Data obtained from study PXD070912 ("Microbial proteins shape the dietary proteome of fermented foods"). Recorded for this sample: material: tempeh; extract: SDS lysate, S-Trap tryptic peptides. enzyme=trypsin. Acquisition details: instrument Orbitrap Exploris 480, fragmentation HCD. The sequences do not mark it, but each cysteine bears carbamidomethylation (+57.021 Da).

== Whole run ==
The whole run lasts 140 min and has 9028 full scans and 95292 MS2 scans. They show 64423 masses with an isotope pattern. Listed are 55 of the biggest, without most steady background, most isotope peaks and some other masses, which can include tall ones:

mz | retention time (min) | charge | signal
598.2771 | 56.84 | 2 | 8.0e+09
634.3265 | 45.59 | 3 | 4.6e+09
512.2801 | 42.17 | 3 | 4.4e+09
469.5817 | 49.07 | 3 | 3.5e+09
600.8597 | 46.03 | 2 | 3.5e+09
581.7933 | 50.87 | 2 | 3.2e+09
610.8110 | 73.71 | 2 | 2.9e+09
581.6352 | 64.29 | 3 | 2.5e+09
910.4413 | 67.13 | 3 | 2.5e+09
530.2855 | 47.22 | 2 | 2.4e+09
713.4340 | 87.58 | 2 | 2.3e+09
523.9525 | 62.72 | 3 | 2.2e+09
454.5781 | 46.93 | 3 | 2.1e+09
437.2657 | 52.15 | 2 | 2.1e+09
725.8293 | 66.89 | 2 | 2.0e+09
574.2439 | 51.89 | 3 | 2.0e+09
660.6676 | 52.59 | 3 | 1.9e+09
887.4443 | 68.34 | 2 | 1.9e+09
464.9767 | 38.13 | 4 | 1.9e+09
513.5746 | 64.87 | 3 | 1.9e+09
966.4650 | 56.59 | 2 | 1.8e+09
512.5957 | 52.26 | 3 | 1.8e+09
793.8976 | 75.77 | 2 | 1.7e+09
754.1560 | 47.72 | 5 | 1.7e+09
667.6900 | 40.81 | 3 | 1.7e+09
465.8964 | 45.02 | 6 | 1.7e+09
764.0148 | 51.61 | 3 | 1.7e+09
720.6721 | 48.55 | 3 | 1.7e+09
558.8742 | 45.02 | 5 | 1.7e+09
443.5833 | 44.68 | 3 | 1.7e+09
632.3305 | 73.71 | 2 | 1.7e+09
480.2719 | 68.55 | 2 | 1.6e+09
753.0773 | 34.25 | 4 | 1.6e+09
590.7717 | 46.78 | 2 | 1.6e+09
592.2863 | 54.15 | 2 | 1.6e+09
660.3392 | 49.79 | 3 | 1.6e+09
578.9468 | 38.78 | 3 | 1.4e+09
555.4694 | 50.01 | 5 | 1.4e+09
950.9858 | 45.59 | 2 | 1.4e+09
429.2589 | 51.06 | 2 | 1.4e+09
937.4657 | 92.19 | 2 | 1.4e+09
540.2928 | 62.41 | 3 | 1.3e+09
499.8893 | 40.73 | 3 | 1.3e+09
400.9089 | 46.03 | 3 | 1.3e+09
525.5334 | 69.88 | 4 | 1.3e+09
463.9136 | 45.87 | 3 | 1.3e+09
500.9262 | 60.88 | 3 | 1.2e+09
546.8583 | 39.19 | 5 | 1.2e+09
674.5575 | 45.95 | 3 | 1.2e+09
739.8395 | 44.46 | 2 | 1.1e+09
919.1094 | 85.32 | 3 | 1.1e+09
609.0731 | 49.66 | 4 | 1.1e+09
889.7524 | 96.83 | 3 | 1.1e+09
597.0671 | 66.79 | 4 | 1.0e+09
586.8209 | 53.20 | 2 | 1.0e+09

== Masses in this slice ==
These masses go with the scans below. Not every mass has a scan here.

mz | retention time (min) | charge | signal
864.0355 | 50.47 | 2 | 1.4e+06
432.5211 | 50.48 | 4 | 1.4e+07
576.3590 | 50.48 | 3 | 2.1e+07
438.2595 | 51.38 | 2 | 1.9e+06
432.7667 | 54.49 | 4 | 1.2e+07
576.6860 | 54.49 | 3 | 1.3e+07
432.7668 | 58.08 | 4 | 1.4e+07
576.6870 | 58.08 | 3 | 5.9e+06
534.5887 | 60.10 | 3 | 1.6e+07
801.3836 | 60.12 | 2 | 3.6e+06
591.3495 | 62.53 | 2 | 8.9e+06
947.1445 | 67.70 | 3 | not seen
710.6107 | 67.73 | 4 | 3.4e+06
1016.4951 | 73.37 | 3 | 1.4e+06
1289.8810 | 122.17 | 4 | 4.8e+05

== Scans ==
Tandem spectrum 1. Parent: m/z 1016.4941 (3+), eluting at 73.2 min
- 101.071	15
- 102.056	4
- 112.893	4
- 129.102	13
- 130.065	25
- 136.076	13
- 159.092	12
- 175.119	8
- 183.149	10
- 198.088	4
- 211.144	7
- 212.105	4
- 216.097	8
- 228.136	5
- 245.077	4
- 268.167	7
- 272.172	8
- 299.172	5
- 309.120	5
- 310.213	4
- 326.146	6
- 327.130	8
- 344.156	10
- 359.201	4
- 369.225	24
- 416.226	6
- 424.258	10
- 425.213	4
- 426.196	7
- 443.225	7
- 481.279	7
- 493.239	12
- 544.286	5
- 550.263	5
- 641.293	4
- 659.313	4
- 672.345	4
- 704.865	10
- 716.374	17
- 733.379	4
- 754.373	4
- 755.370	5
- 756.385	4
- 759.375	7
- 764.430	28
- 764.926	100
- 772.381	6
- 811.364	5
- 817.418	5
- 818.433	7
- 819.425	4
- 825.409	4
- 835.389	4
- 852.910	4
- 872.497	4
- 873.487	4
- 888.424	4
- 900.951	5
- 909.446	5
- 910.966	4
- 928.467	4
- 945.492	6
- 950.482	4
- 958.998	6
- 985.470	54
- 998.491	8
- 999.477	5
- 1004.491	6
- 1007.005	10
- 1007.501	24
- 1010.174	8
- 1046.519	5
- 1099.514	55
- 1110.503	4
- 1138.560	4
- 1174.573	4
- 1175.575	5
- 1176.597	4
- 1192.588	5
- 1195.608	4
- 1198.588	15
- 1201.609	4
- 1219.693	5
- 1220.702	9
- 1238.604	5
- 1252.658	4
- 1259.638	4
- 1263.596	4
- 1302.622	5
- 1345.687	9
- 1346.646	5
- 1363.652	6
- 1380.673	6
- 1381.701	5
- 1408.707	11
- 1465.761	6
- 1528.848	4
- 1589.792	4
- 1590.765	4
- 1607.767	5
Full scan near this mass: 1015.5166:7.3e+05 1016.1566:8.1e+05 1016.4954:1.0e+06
Interpretation: no confident match

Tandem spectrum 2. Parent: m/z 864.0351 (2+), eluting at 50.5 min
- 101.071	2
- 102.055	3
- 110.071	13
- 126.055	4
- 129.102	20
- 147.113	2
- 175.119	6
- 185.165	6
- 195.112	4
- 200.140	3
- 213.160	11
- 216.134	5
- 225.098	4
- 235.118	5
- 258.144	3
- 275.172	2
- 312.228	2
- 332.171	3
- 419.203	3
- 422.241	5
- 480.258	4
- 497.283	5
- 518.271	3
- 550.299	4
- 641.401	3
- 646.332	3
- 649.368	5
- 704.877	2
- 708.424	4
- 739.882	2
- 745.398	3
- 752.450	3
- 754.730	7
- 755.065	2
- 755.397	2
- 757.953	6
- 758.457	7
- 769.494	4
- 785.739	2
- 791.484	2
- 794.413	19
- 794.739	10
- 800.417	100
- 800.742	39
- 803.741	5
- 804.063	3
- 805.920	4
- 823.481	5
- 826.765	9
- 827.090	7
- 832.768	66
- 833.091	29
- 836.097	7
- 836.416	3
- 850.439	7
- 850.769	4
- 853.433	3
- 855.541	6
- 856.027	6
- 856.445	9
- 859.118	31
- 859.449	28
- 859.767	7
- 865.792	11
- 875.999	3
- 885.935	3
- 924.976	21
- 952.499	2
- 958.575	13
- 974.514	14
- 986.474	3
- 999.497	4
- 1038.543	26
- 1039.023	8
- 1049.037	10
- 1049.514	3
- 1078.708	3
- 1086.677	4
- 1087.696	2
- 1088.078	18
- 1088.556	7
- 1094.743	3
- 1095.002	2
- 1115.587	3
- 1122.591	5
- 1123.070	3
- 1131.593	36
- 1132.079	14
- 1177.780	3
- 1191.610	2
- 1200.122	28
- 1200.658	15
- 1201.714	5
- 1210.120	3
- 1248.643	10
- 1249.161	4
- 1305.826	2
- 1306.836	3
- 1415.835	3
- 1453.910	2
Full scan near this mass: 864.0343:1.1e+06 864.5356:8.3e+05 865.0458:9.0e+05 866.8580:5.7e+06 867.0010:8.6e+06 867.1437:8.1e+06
Interpretation: LVVSKNKPLVVQFQK
How sure: 0.90
Matched peaks: y1 at 147.11 | y2 at 275.17 | y3 at 422.24 | y4 at 550.30 | y5 at 649.37 | y8 at 958.58 | y9 at 1086.68 | y12 at 1415.84 | y12^2 at 708.42 | y13^2 at 757.95 | b2 at 213.16 | b3 at 312.23 | b6 at 641.40 | b7 at 769.49 | b10 at 1078.71 | b12 at 1305.83 | y1-H2O at 129.10 | y2-NH3 at 258.14 | a2 at 185.17 | Q immonium at 101.07 | y13^2 isotope at 758.46 | b12 isotope at 1306.84

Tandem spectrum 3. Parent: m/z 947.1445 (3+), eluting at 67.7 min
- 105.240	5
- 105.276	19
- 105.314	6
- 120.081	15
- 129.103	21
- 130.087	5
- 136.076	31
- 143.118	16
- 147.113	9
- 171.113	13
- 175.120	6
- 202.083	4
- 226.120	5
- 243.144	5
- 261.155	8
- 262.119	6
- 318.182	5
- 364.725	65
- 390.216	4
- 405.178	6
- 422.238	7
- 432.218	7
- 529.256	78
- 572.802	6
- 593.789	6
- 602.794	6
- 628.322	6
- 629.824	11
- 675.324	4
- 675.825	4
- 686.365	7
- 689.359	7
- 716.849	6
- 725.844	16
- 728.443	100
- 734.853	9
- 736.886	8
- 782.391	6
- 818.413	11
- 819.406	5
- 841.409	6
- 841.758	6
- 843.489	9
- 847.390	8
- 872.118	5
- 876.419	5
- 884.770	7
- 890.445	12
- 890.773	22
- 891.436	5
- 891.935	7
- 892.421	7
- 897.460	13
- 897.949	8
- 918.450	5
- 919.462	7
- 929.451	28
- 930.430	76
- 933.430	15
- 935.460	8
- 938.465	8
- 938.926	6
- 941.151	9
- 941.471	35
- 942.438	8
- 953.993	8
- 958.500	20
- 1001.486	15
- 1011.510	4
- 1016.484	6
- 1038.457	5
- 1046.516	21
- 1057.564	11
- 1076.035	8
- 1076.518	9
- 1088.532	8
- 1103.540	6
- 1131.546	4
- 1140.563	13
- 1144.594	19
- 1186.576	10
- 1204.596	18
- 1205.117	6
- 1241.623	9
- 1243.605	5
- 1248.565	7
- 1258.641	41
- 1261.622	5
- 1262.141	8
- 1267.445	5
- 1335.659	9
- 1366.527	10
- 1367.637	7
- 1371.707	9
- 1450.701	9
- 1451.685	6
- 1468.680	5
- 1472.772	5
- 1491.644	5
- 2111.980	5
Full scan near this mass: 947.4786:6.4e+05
Interpretation: AVFNKEEDIGTYTINSVDDPRTLNK
How sure: 0.99
Matched peaks: y1 at 147.11 | y2 at 261.16 | y6 at 728.44 | y6^2 at 364.73 | y7^2 at 422.24 | y8 at 958.50 | y9 at 1057.56 | y10 at 1144.59 | y10^2 at 572.80 | y11 at 1258.64 | y11^2 at 629.82 | y12 at 1371.71 | y12^2 at 686.37 | y13 at 1472.77 | y13^2 at 736.89 | y16^2 at 897.46 | y17^2 at 953.99 | y18^2 at 1011.51 | y19^2 at 1076.04 | y20^2 at 1140.56 | y22^2 at 1261.62 | y23^3 at 890.45 | b2 at 171.11 | b3 at 318.18 | b4 at 432.22 | b6 at 689.36 | b7 at 818.41 | b8 at 933.43 | b9 at 1046.52 | b10 at 1103.54 | b11 at 1204.60 | b11^2 at 602.79 | b12 at 1367.64 | b13 at 1468.68 | b13^2 at 734.85 | b16^2 at 891.94 | b17^2 at 941.47 | b19 at 2111.98 | y1-H2O at 129.10 | y1-NH3 at 130.09 | y2-H2O at 243.14 | y11-NH3 at 1241.62 | y20-H2O^2 at 1131.55 | b11-H2O at 1186.58 | b11-H2O^2 at 593.79 | b12-H2O^2 at 675.32 | b12-NH3^2 at 675.83 | b13-H2O at 1450.70 | b13-NH3 at 1451.69 | b13-H2O^2 at 725.84 | b14-H2O^2 at 782.39 | a2 at 143.12 | p-H2O^3 at 941.15 | NS internal at 202.08 | FN internal at 262.12 | FNK internal at 390.22 | F immonium at 120.08 | Y immonium at 136.08 | y23^3 isotope at 890.77

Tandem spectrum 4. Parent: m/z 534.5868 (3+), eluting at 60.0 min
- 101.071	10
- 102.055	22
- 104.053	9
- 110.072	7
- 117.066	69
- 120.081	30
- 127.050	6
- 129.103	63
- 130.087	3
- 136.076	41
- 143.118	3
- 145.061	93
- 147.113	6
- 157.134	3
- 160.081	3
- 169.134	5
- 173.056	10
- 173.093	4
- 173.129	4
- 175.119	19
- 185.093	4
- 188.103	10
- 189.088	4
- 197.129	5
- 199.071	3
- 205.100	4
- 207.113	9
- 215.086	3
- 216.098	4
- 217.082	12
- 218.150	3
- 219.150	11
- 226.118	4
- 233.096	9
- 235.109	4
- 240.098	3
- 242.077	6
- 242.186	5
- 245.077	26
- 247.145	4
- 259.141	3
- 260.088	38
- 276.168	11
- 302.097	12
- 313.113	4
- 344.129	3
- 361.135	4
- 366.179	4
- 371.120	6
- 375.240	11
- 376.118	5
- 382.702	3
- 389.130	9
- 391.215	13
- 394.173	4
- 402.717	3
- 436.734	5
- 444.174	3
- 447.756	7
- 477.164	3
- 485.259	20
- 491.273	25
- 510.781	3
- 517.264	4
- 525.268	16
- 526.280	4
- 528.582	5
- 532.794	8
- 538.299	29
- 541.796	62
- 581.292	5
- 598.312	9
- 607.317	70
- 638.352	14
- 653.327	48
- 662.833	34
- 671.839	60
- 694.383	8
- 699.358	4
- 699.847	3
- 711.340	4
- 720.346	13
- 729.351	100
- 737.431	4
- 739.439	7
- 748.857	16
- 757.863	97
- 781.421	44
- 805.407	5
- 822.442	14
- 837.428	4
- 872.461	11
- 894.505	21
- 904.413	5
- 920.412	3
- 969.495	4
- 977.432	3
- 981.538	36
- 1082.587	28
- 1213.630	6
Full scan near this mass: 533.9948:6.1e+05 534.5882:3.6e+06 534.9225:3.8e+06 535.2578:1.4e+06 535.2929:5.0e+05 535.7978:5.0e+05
Interpretation: SGDEMTSLKDYVTR
How sure: 0.99
Matched peaks: y1 at 175.12 | y2 at 276.17 | y3 at 375.24 | y4 at 538.30 | y5 at 653.33 | y6 at 781.42 | y6^2 at 391.22 | y7 at 894.51 | y7^2 at 447.76 | y8 at 981.54 | y8^2 at 491.27 | y9 at 1082.59 | y9^2 at 541.80 | y10 at 1213.63 | y10^2 at 607.32 | y11^2 at 671.84 | y12^2 at 729.35 | y13^2 at 757.86 | b2 at 145.06 | b3 at 260.09 | b4 at 389.13 | y2-NH3 at 259.14 | y6-NH3^2 at 382.70 | y9-H2O^2 at 532.79 | y10-H2O^2 at 598.31 | y11-H2O^2 at 662.83 | y12-H2O^2 at 720.35 | y13-H2O^2 at 748.86 | b2-H2O at 127.05 | b3-H2O at 242.08 | b4-H2O at 371.12 | a2 at 117.07 | a4 at 361.14 | p-H2O^3 at 528.58 | GD internal at 173.06 | TS internal at 189.09 | MT-CO internal at 205.10 | MT-H2O internal at 215.09 | DE-CO internal at 217.08 | MT internal at 233.10 | LK internal at 242.19 | DE internal at 245.08 | GDE internal at 302.10 | DEM internal at 376.12 | DEMT internal at 477.16 | E immonium at 102.06 | M immonium at 104.05 | Y immonium at 136.08

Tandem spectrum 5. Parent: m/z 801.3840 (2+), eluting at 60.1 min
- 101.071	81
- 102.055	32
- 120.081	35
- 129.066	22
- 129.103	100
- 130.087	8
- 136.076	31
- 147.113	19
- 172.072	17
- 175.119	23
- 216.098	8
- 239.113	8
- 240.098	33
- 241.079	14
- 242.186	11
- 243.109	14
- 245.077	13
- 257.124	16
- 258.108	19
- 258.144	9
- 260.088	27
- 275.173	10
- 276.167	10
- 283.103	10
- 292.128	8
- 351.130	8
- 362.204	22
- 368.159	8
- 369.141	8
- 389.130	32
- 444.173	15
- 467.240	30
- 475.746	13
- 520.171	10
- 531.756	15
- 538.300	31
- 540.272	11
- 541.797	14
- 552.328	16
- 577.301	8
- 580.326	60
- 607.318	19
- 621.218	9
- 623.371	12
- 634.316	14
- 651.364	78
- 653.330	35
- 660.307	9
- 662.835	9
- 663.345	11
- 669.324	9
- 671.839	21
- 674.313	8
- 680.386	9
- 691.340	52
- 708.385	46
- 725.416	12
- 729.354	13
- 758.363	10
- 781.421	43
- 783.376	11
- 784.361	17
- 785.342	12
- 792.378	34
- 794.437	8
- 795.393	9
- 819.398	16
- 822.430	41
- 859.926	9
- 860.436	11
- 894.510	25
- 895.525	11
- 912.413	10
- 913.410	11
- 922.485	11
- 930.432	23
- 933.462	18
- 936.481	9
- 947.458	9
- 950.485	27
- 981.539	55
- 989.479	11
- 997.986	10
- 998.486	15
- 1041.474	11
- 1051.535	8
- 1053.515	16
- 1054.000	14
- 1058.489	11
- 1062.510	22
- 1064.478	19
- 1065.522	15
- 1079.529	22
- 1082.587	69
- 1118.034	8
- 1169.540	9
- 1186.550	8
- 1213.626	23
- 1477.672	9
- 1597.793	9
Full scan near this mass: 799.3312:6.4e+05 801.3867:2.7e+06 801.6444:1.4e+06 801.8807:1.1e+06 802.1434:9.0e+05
Same neutral mass as scan 4, at another charge and at about the same time. Shared peaks include scan 4's y7, y8, y9, y9^2, y10, y10^2, y11^2 and y12^2.
Interpretation: SGDEMTSLKDYVTR
How sure: 0.99
Matched peaks: y1 at 175.12 | y2 at 276.17 | y4 at 538.30 | y5 at 653.33 | y6 at 781.42 | y7 at 894.51 | y8 at 981.54 | y9 at 1082.59 | y9^2 at 541.80 | y10 at 1213.63 | y10^2 at 607.32 | y11^2 at 671.84 | y12^2 at 729.35 | b3 at 260.09 | b4 at 389.13 | b5 at 520.17 | b6 at 621.22 | y11-H2O^2 at 662.84 | p-H2O^2 at 792.38 | E immonium at 102.06 | Y immonium at 136.08

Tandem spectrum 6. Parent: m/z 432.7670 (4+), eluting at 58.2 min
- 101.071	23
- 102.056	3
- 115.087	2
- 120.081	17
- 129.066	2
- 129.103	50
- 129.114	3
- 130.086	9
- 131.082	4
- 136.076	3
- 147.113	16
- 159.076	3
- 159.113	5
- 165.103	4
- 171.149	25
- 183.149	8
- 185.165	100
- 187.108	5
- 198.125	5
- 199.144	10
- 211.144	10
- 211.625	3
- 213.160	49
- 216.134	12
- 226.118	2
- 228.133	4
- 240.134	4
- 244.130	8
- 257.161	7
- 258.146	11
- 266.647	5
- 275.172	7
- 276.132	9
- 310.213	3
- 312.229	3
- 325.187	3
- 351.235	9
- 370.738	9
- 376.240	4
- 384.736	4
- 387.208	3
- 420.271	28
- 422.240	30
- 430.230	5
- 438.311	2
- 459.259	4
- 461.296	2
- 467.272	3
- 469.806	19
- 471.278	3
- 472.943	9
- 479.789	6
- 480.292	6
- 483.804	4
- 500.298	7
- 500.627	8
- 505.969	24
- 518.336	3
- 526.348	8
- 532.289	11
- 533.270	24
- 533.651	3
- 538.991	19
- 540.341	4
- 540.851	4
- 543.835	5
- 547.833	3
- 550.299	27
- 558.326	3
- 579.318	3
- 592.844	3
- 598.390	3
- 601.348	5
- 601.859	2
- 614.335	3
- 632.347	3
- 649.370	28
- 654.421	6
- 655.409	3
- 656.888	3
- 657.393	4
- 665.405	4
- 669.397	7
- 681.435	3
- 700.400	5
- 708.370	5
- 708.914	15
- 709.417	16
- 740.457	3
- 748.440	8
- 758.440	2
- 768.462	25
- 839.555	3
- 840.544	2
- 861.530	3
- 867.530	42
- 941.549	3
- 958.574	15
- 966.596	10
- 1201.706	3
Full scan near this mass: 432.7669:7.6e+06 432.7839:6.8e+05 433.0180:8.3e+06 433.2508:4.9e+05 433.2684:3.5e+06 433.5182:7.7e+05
Compared with scan 2, the neutral mass is about 0.98 Da heavier. Recurring here: that scan's b2, b3, y1, y2, y3, y4, y5 and y8. Moved by the same mass, divided by the ion's charge: that scan's y12^2 to 708.91, y13^2 to 758.44.
Interpretation: LVVSKN[Deamidated]KPLVVQFQK
How sure: 0.98
Matched peaks: y1 at 147.11 | y2 at 275.17 | y3 at 422.24 | y3^2 at 211.63 | y4 at 550.30 | y5 at 649.37 | y5^2 at 325.19 | y6 at 748.44 | y7 at 861.53 | y8 at 958.57 | y8^2 at 479.79 | y9^2 at 543.84 | y10 at 1201.71 | y10^2 at 601.35 | y11^2 at 665.41 | y12^2 at 708.91 | y12^3 at 472.94 | y13^2 at 758.44 | y13^3 at 505.97 | y14^3 at 538.99 | b2 at 213.16 | b3 at 312.23 | b8 at 867.53 | b10^2 at 540.34 | y1-H2O at 129.10 | y1-NH3 at 130.09 | y2-H2O at 257.16 | y2-NH3 at 258.15 | y4-H2O at 532.29 | y4-NH3 at 533.27 | y5-NH3 at 632.35 | y8-NH3 at 941.55 | y8-NH3^2 at 471.28 | y10-NH3^2 at 592.84 | y11-NH3^2 at 656.89 | y12-NH3^2 at 700.40 | a2 at 185.17 | VS-CO internal at 159.11 | VV-CO internal at 171.15 | PL-CO internal at 183.15 | VS internal at 187.11 | SK-H2O internal at 198.13 | VV internal at 199.14 | PL internal at 211.14 | SK internal at 216.13 | VQ internal at 228.13 | KN[Deamidated] internal at 244.13 | QF internal at 276.13 | PLV internal at 310.21 | VSKN[Deamidated] internal at 430.23 | KPLV internal at 438.31 | SKN[Deamidated]K internal at 459.26 | Q immonium at 101.07 | F immonium at 120.08 | y8^2 isotope at 480.29 | y11-NH3^2 isotope at 657.39 | y12^2 isotope at 709.42

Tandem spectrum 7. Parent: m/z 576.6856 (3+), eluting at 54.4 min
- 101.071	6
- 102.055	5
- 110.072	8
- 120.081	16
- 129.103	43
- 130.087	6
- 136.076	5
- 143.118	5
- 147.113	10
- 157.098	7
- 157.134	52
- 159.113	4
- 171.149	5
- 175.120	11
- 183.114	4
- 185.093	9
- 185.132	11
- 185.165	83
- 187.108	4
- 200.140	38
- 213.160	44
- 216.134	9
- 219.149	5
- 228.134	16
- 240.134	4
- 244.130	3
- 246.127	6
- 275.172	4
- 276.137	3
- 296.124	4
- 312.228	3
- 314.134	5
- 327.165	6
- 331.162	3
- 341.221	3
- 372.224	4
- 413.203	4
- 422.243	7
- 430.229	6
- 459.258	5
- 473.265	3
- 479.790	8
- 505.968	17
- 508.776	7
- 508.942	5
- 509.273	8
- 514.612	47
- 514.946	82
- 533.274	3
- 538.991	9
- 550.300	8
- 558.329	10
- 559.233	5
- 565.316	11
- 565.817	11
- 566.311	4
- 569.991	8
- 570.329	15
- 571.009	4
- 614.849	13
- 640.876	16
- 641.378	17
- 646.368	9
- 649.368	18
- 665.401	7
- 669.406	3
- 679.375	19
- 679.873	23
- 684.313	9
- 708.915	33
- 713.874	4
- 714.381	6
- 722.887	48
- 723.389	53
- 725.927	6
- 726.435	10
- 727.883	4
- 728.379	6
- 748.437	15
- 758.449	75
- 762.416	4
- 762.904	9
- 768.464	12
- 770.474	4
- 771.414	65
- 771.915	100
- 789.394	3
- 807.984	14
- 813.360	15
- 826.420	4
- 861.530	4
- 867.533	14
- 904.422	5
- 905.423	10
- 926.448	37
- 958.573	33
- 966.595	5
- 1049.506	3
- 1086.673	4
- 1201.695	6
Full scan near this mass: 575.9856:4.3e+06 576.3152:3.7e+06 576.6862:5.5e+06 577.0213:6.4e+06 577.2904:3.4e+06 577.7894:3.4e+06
Same neutral mass as scan 6, in a different charge state, but 4 min earlier. Shared peaks include that scan's y8, y8^2, y10, y11^2, y12^2, y13^2, y13^3 and y14^3.
Interpretation: LVVSKN[Deamidated]KPLVVQFQK
How sure: 0.99
Matched peaks: y1 at 147.11 | y2 at 275.17 | y3 at 422.24 | y4 at 550.30 | y5 at 649.37 | y6 at 748.44 | y8 at 958.57 | y8^2 at 479.79 | y9 at 1086.67 | y10 at 1201.70 | y11^2 at 665.40 | y12^2 at 708.92 | y13^2 at 758.45 | y13^3 at 505.97 | y14^2 at 807.98 | y14^3 at 538.99 | b2 at 213.16 | b3 at 312.23 | b7 at 770.47 | b8 at 867.53 | y1-H2O at 129.10 | y1-NH3 at 130.09 | y4-NH3 at 533.27 | a2 at 185.17 | p-NH3^3 at 571.01 | SKN[Deamidated] internal at 331.16 | KN[Deamidated]K internal at 372.22 | VSKN[Deamidated] internal at 430.23 | SKN[Deamidated]K internal at 459.26 | Q immonium at 101.07 | F immonium at 120.08

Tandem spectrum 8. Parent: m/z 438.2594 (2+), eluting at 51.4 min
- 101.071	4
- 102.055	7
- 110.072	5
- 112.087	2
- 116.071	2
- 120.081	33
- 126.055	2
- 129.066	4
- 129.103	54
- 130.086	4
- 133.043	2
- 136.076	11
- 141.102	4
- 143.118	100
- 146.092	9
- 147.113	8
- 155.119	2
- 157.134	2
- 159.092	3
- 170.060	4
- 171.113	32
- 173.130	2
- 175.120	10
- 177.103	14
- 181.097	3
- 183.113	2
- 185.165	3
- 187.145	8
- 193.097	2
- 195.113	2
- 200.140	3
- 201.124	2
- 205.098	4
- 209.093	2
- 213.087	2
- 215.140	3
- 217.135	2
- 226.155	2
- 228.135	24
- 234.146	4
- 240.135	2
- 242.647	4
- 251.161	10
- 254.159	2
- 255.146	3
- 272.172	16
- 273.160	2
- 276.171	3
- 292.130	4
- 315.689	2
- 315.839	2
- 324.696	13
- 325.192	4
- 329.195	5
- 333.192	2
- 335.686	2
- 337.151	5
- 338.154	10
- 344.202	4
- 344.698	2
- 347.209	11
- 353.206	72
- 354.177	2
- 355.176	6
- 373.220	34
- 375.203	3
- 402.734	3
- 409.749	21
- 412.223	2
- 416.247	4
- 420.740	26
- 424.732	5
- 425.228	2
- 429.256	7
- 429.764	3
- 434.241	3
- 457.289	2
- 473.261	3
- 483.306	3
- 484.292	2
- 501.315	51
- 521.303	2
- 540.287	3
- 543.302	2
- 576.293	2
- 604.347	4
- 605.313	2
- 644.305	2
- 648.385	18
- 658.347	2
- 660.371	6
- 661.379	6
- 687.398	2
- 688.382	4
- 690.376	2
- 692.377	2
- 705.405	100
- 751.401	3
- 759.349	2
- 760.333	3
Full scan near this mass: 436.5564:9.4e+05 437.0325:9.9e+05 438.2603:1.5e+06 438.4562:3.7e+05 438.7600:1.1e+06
Interpretation: GLGFKTPR
How sure: 0.99
Matched peaks: y1 at 175.12 | y2 at 272.17 | y3 at 373.22 | y4 at 501.32 | y4^2 at 251.16 | y5 at 648.39 | y5^2 at 324.70 | y6 at 705.41 | y6^2 at 353.21 | y7^2 at 409.75 | b2 at 171.11 | b3 at 228.14 | b4 at 375.20 | b6 at 604.35 | y2-H2O at 254.16 | y2-NH3 at 255.15 | y4-H2O at 483.31 | y4-NH3 at 484.29 | y4-NH3^2 at 242.65 | y5-H2O^2 at 315.69 | y6-H2O at 687.40 | y6-NH3 at 688.38 | y6-H2O^2 at 344.20 | a2 at 143.12 | a3 at 200.14 | a4 at 347.21 | p-H2O^2 at 429.26 | GF-CO internal at 177.10 | GF internal at 205.10 | FK internal at 276.17 | GFK internal at 333.19 | GFKT internal at 434.24 | R-NH3 immonium at 112.09 | F immonium at 120.08

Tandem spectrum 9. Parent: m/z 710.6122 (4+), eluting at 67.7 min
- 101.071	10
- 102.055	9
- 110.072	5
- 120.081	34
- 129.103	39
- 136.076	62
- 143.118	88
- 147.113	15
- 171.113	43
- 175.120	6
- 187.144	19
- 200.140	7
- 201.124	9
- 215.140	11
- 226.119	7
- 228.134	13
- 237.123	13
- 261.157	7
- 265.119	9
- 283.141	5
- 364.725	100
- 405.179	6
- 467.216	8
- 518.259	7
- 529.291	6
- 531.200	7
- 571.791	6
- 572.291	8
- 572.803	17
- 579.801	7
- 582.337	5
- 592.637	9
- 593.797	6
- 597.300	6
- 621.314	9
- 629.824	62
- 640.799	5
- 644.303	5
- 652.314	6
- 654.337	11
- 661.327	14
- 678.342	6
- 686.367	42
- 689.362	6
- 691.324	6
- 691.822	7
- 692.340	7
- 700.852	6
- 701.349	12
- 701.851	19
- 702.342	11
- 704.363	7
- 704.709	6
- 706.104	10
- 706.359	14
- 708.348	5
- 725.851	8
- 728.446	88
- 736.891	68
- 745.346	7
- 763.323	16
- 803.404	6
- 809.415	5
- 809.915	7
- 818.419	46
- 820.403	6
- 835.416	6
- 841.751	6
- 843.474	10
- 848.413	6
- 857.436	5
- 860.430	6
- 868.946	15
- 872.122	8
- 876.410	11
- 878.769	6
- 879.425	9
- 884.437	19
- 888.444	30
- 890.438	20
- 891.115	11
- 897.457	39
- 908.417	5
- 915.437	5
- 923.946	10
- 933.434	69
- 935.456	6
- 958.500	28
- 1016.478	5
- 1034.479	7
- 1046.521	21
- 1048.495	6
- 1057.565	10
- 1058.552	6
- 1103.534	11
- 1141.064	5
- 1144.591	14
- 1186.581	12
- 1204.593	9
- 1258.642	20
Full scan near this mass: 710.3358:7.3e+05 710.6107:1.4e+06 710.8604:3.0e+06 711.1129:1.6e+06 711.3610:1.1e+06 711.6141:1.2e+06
Same neutral mass as scan 3, in a different charge state and at about the same time. The peaks in common include scan 3's y10, y10^2, y11, y11^2, y12^2, y13^2, y16^2 and y23^3.
Interpretation: AVFNKEEDIGTYTINSVDDPRTLNK
How sure: 0.99
Matched peaks: y1 at 147.11 | y2 at 261.16 | y6 at 728.45 | y6^2 at 364.73 | y7 at 843.47 | y8 at 958.50 | y9 at 1057.57 | y9^2 at 529.29 | y10 at 1144.59 | y10^2 at 572.80 | y11 at 1258.64 | y11^2 at 629.82 | y12^2 at 686.37 | y13^2 at 736.89 | y15^2 at 868.95 | y16^2 at 897.46 | y21^3 at 803.40 | y23^3 at 890.44 | b2 at 171.11 | b6 at 689.36 | b8 at 933.43 | b8^2 at 467.22 | b9 at 1046.52 | b10 at 1103.53 | b11 at 1204.59 | b15^2 at 848.41 | b23^3 at 860.43 | y1-H2O at 129.10 | y11-NH3^2 at 621.31 | y14-H2O^2 at 809.42 | y14-NH3^2 at 809.92 | y16-H2O^2 at 888.44 | b11-H2O at 1186.58 | b11-H2O^2 at 593.80 | b13-H2O^2 at 725.85 | a2 at 143.12 | p-H2O^4 at 706.10 | p-NH3^4 at 706.36 | TI-CO internal at 187.14 | IN-CO internal at 200.14 | TI internal at 215.14 | IN internal at 228.13 | TY-CO internal at 237.12 | TY internal at 265.12 | PRTLN internal at 582.34 | E immonium at 102.06 | F immonium at 120.08 | Y immonium at 136.08

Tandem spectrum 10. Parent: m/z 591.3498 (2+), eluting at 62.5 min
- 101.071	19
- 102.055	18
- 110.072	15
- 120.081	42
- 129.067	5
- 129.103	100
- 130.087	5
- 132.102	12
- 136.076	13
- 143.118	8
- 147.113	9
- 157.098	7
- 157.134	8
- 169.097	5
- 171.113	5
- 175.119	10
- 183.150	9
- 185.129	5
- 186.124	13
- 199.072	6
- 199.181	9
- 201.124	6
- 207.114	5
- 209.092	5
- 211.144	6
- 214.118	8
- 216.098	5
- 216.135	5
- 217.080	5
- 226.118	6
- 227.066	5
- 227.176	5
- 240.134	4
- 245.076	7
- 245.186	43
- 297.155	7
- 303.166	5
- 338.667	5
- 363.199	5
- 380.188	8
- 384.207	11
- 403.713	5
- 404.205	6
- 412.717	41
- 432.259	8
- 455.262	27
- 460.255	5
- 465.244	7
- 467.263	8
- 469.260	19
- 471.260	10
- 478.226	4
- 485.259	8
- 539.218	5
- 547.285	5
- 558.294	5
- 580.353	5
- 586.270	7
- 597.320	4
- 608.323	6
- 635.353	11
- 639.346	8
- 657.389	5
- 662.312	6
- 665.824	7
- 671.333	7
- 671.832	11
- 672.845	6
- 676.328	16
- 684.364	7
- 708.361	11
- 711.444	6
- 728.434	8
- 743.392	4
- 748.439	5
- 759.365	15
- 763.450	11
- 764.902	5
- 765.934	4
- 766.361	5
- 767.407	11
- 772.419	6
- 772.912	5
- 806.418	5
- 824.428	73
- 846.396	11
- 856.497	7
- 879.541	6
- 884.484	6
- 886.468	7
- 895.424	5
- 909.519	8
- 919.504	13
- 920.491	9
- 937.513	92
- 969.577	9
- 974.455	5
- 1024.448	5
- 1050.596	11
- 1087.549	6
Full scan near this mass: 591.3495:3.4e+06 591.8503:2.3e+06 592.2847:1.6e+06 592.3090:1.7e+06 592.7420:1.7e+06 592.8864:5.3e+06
Interpretation: SSKPAPAQGLIL
How sure: 0.99
Matched peaks: y1 at 132.10 | y2 at 245.19 | y7 at 711.44 | b3 at 303.17 | b5 at 471.26 | b7 at 639.35 | b8 at 767.41 | b8^2 at 384.21 | b9 at 824.43 | b9^2 at 412.72 | b10 at 937.51 | b10^2 at 469.26 | b11 at 1050.60 | y2-H2O at 227.18 | b9-H2O at 806.42 | b9-H2O^2 at 403.71 | b9-NH3^2 at 404.21 | b10-H2O at 919.50 | b10-NH3 at 920.49 | b10-H2O^2 at 460.26 | a10 at 909.52 | APA internal at 240.13 | PAQ internal at 297.16 | PAPAQ internal at 465.24 | PAQGL internal at 467.26 | Q immonium at 101.07
Probable second peptide in the scan: IGRIEDVTPIPTDSTR (3+), giving b2 at 171.11 | y1 at 175.12 | y3 at 363.20 | y4 at 478.23 | y6 at 676.33 | b8 at 884.48 | y8 at 886.47

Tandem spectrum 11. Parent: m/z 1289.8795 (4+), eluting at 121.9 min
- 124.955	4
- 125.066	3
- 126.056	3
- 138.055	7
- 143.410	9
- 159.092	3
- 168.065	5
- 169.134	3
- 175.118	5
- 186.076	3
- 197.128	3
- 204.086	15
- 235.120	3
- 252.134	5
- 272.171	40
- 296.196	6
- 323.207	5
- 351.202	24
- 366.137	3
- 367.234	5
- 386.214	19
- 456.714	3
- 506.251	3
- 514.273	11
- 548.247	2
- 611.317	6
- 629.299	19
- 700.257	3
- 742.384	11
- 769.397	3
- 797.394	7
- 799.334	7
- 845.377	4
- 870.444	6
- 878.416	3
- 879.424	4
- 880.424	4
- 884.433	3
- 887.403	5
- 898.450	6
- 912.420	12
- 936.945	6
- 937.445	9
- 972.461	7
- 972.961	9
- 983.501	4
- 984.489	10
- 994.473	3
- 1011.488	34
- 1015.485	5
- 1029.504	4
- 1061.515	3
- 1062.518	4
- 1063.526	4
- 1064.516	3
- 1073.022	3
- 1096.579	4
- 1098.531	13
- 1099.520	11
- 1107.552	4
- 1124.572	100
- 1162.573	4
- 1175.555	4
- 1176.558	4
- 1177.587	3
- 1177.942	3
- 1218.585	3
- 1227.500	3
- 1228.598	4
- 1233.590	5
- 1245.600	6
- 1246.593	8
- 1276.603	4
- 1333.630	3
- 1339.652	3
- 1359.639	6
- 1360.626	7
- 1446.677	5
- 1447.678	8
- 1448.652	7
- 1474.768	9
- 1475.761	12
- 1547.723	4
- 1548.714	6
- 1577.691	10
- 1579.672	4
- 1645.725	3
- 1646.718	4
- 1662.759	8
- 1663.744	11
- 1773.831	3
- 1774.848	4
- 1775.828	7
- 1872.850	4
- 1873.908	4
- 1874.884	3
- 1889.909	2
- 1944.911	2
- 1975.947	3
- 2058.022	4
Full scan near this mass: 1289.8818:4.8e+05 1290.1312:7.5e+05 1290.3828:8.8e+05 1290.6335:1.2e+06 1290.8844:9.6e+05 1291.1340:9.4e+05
Interpretation: unidentified

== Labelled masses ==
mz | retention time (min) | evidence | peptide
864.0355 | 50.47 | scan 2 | LVVSKNKPLVVQFQK
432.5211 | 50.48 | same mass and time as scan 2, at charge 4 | LVVSKNKPLVVQFQK
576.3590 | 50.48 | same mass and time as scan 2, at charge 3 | LVVSKNKPLVVQFQK
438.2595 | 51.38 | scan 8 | GLGFKTPR
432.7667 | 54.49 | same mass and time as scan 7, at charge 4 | LVVSKN[Deamidated]KPLVVQFQK
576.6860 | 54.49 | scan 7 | LVVSKN[Deamidated]KPLVVQFQK
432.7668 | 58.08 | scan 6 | LVVSKN[Deamidated]KPLVVQFQK
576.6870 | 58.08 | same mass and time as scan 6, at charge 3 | LVVSKN[Deamidated]KPLVVQFQK
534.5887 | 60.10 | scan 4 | SGDEMTSLKDYVTR
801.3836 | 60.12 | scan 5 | SGDEMTSLKDYVTR
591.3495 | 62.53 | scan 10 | SSKPAPAQGLIL
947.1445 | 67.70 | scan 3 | AVFNKEEDIGTYTINSVDDPRTLNK
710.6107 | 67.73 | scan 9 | AVFNKEEDIGTYTINSVDDPRTLNK
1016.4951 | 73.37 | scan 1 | not assigned
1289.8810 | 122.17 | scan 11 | not assigned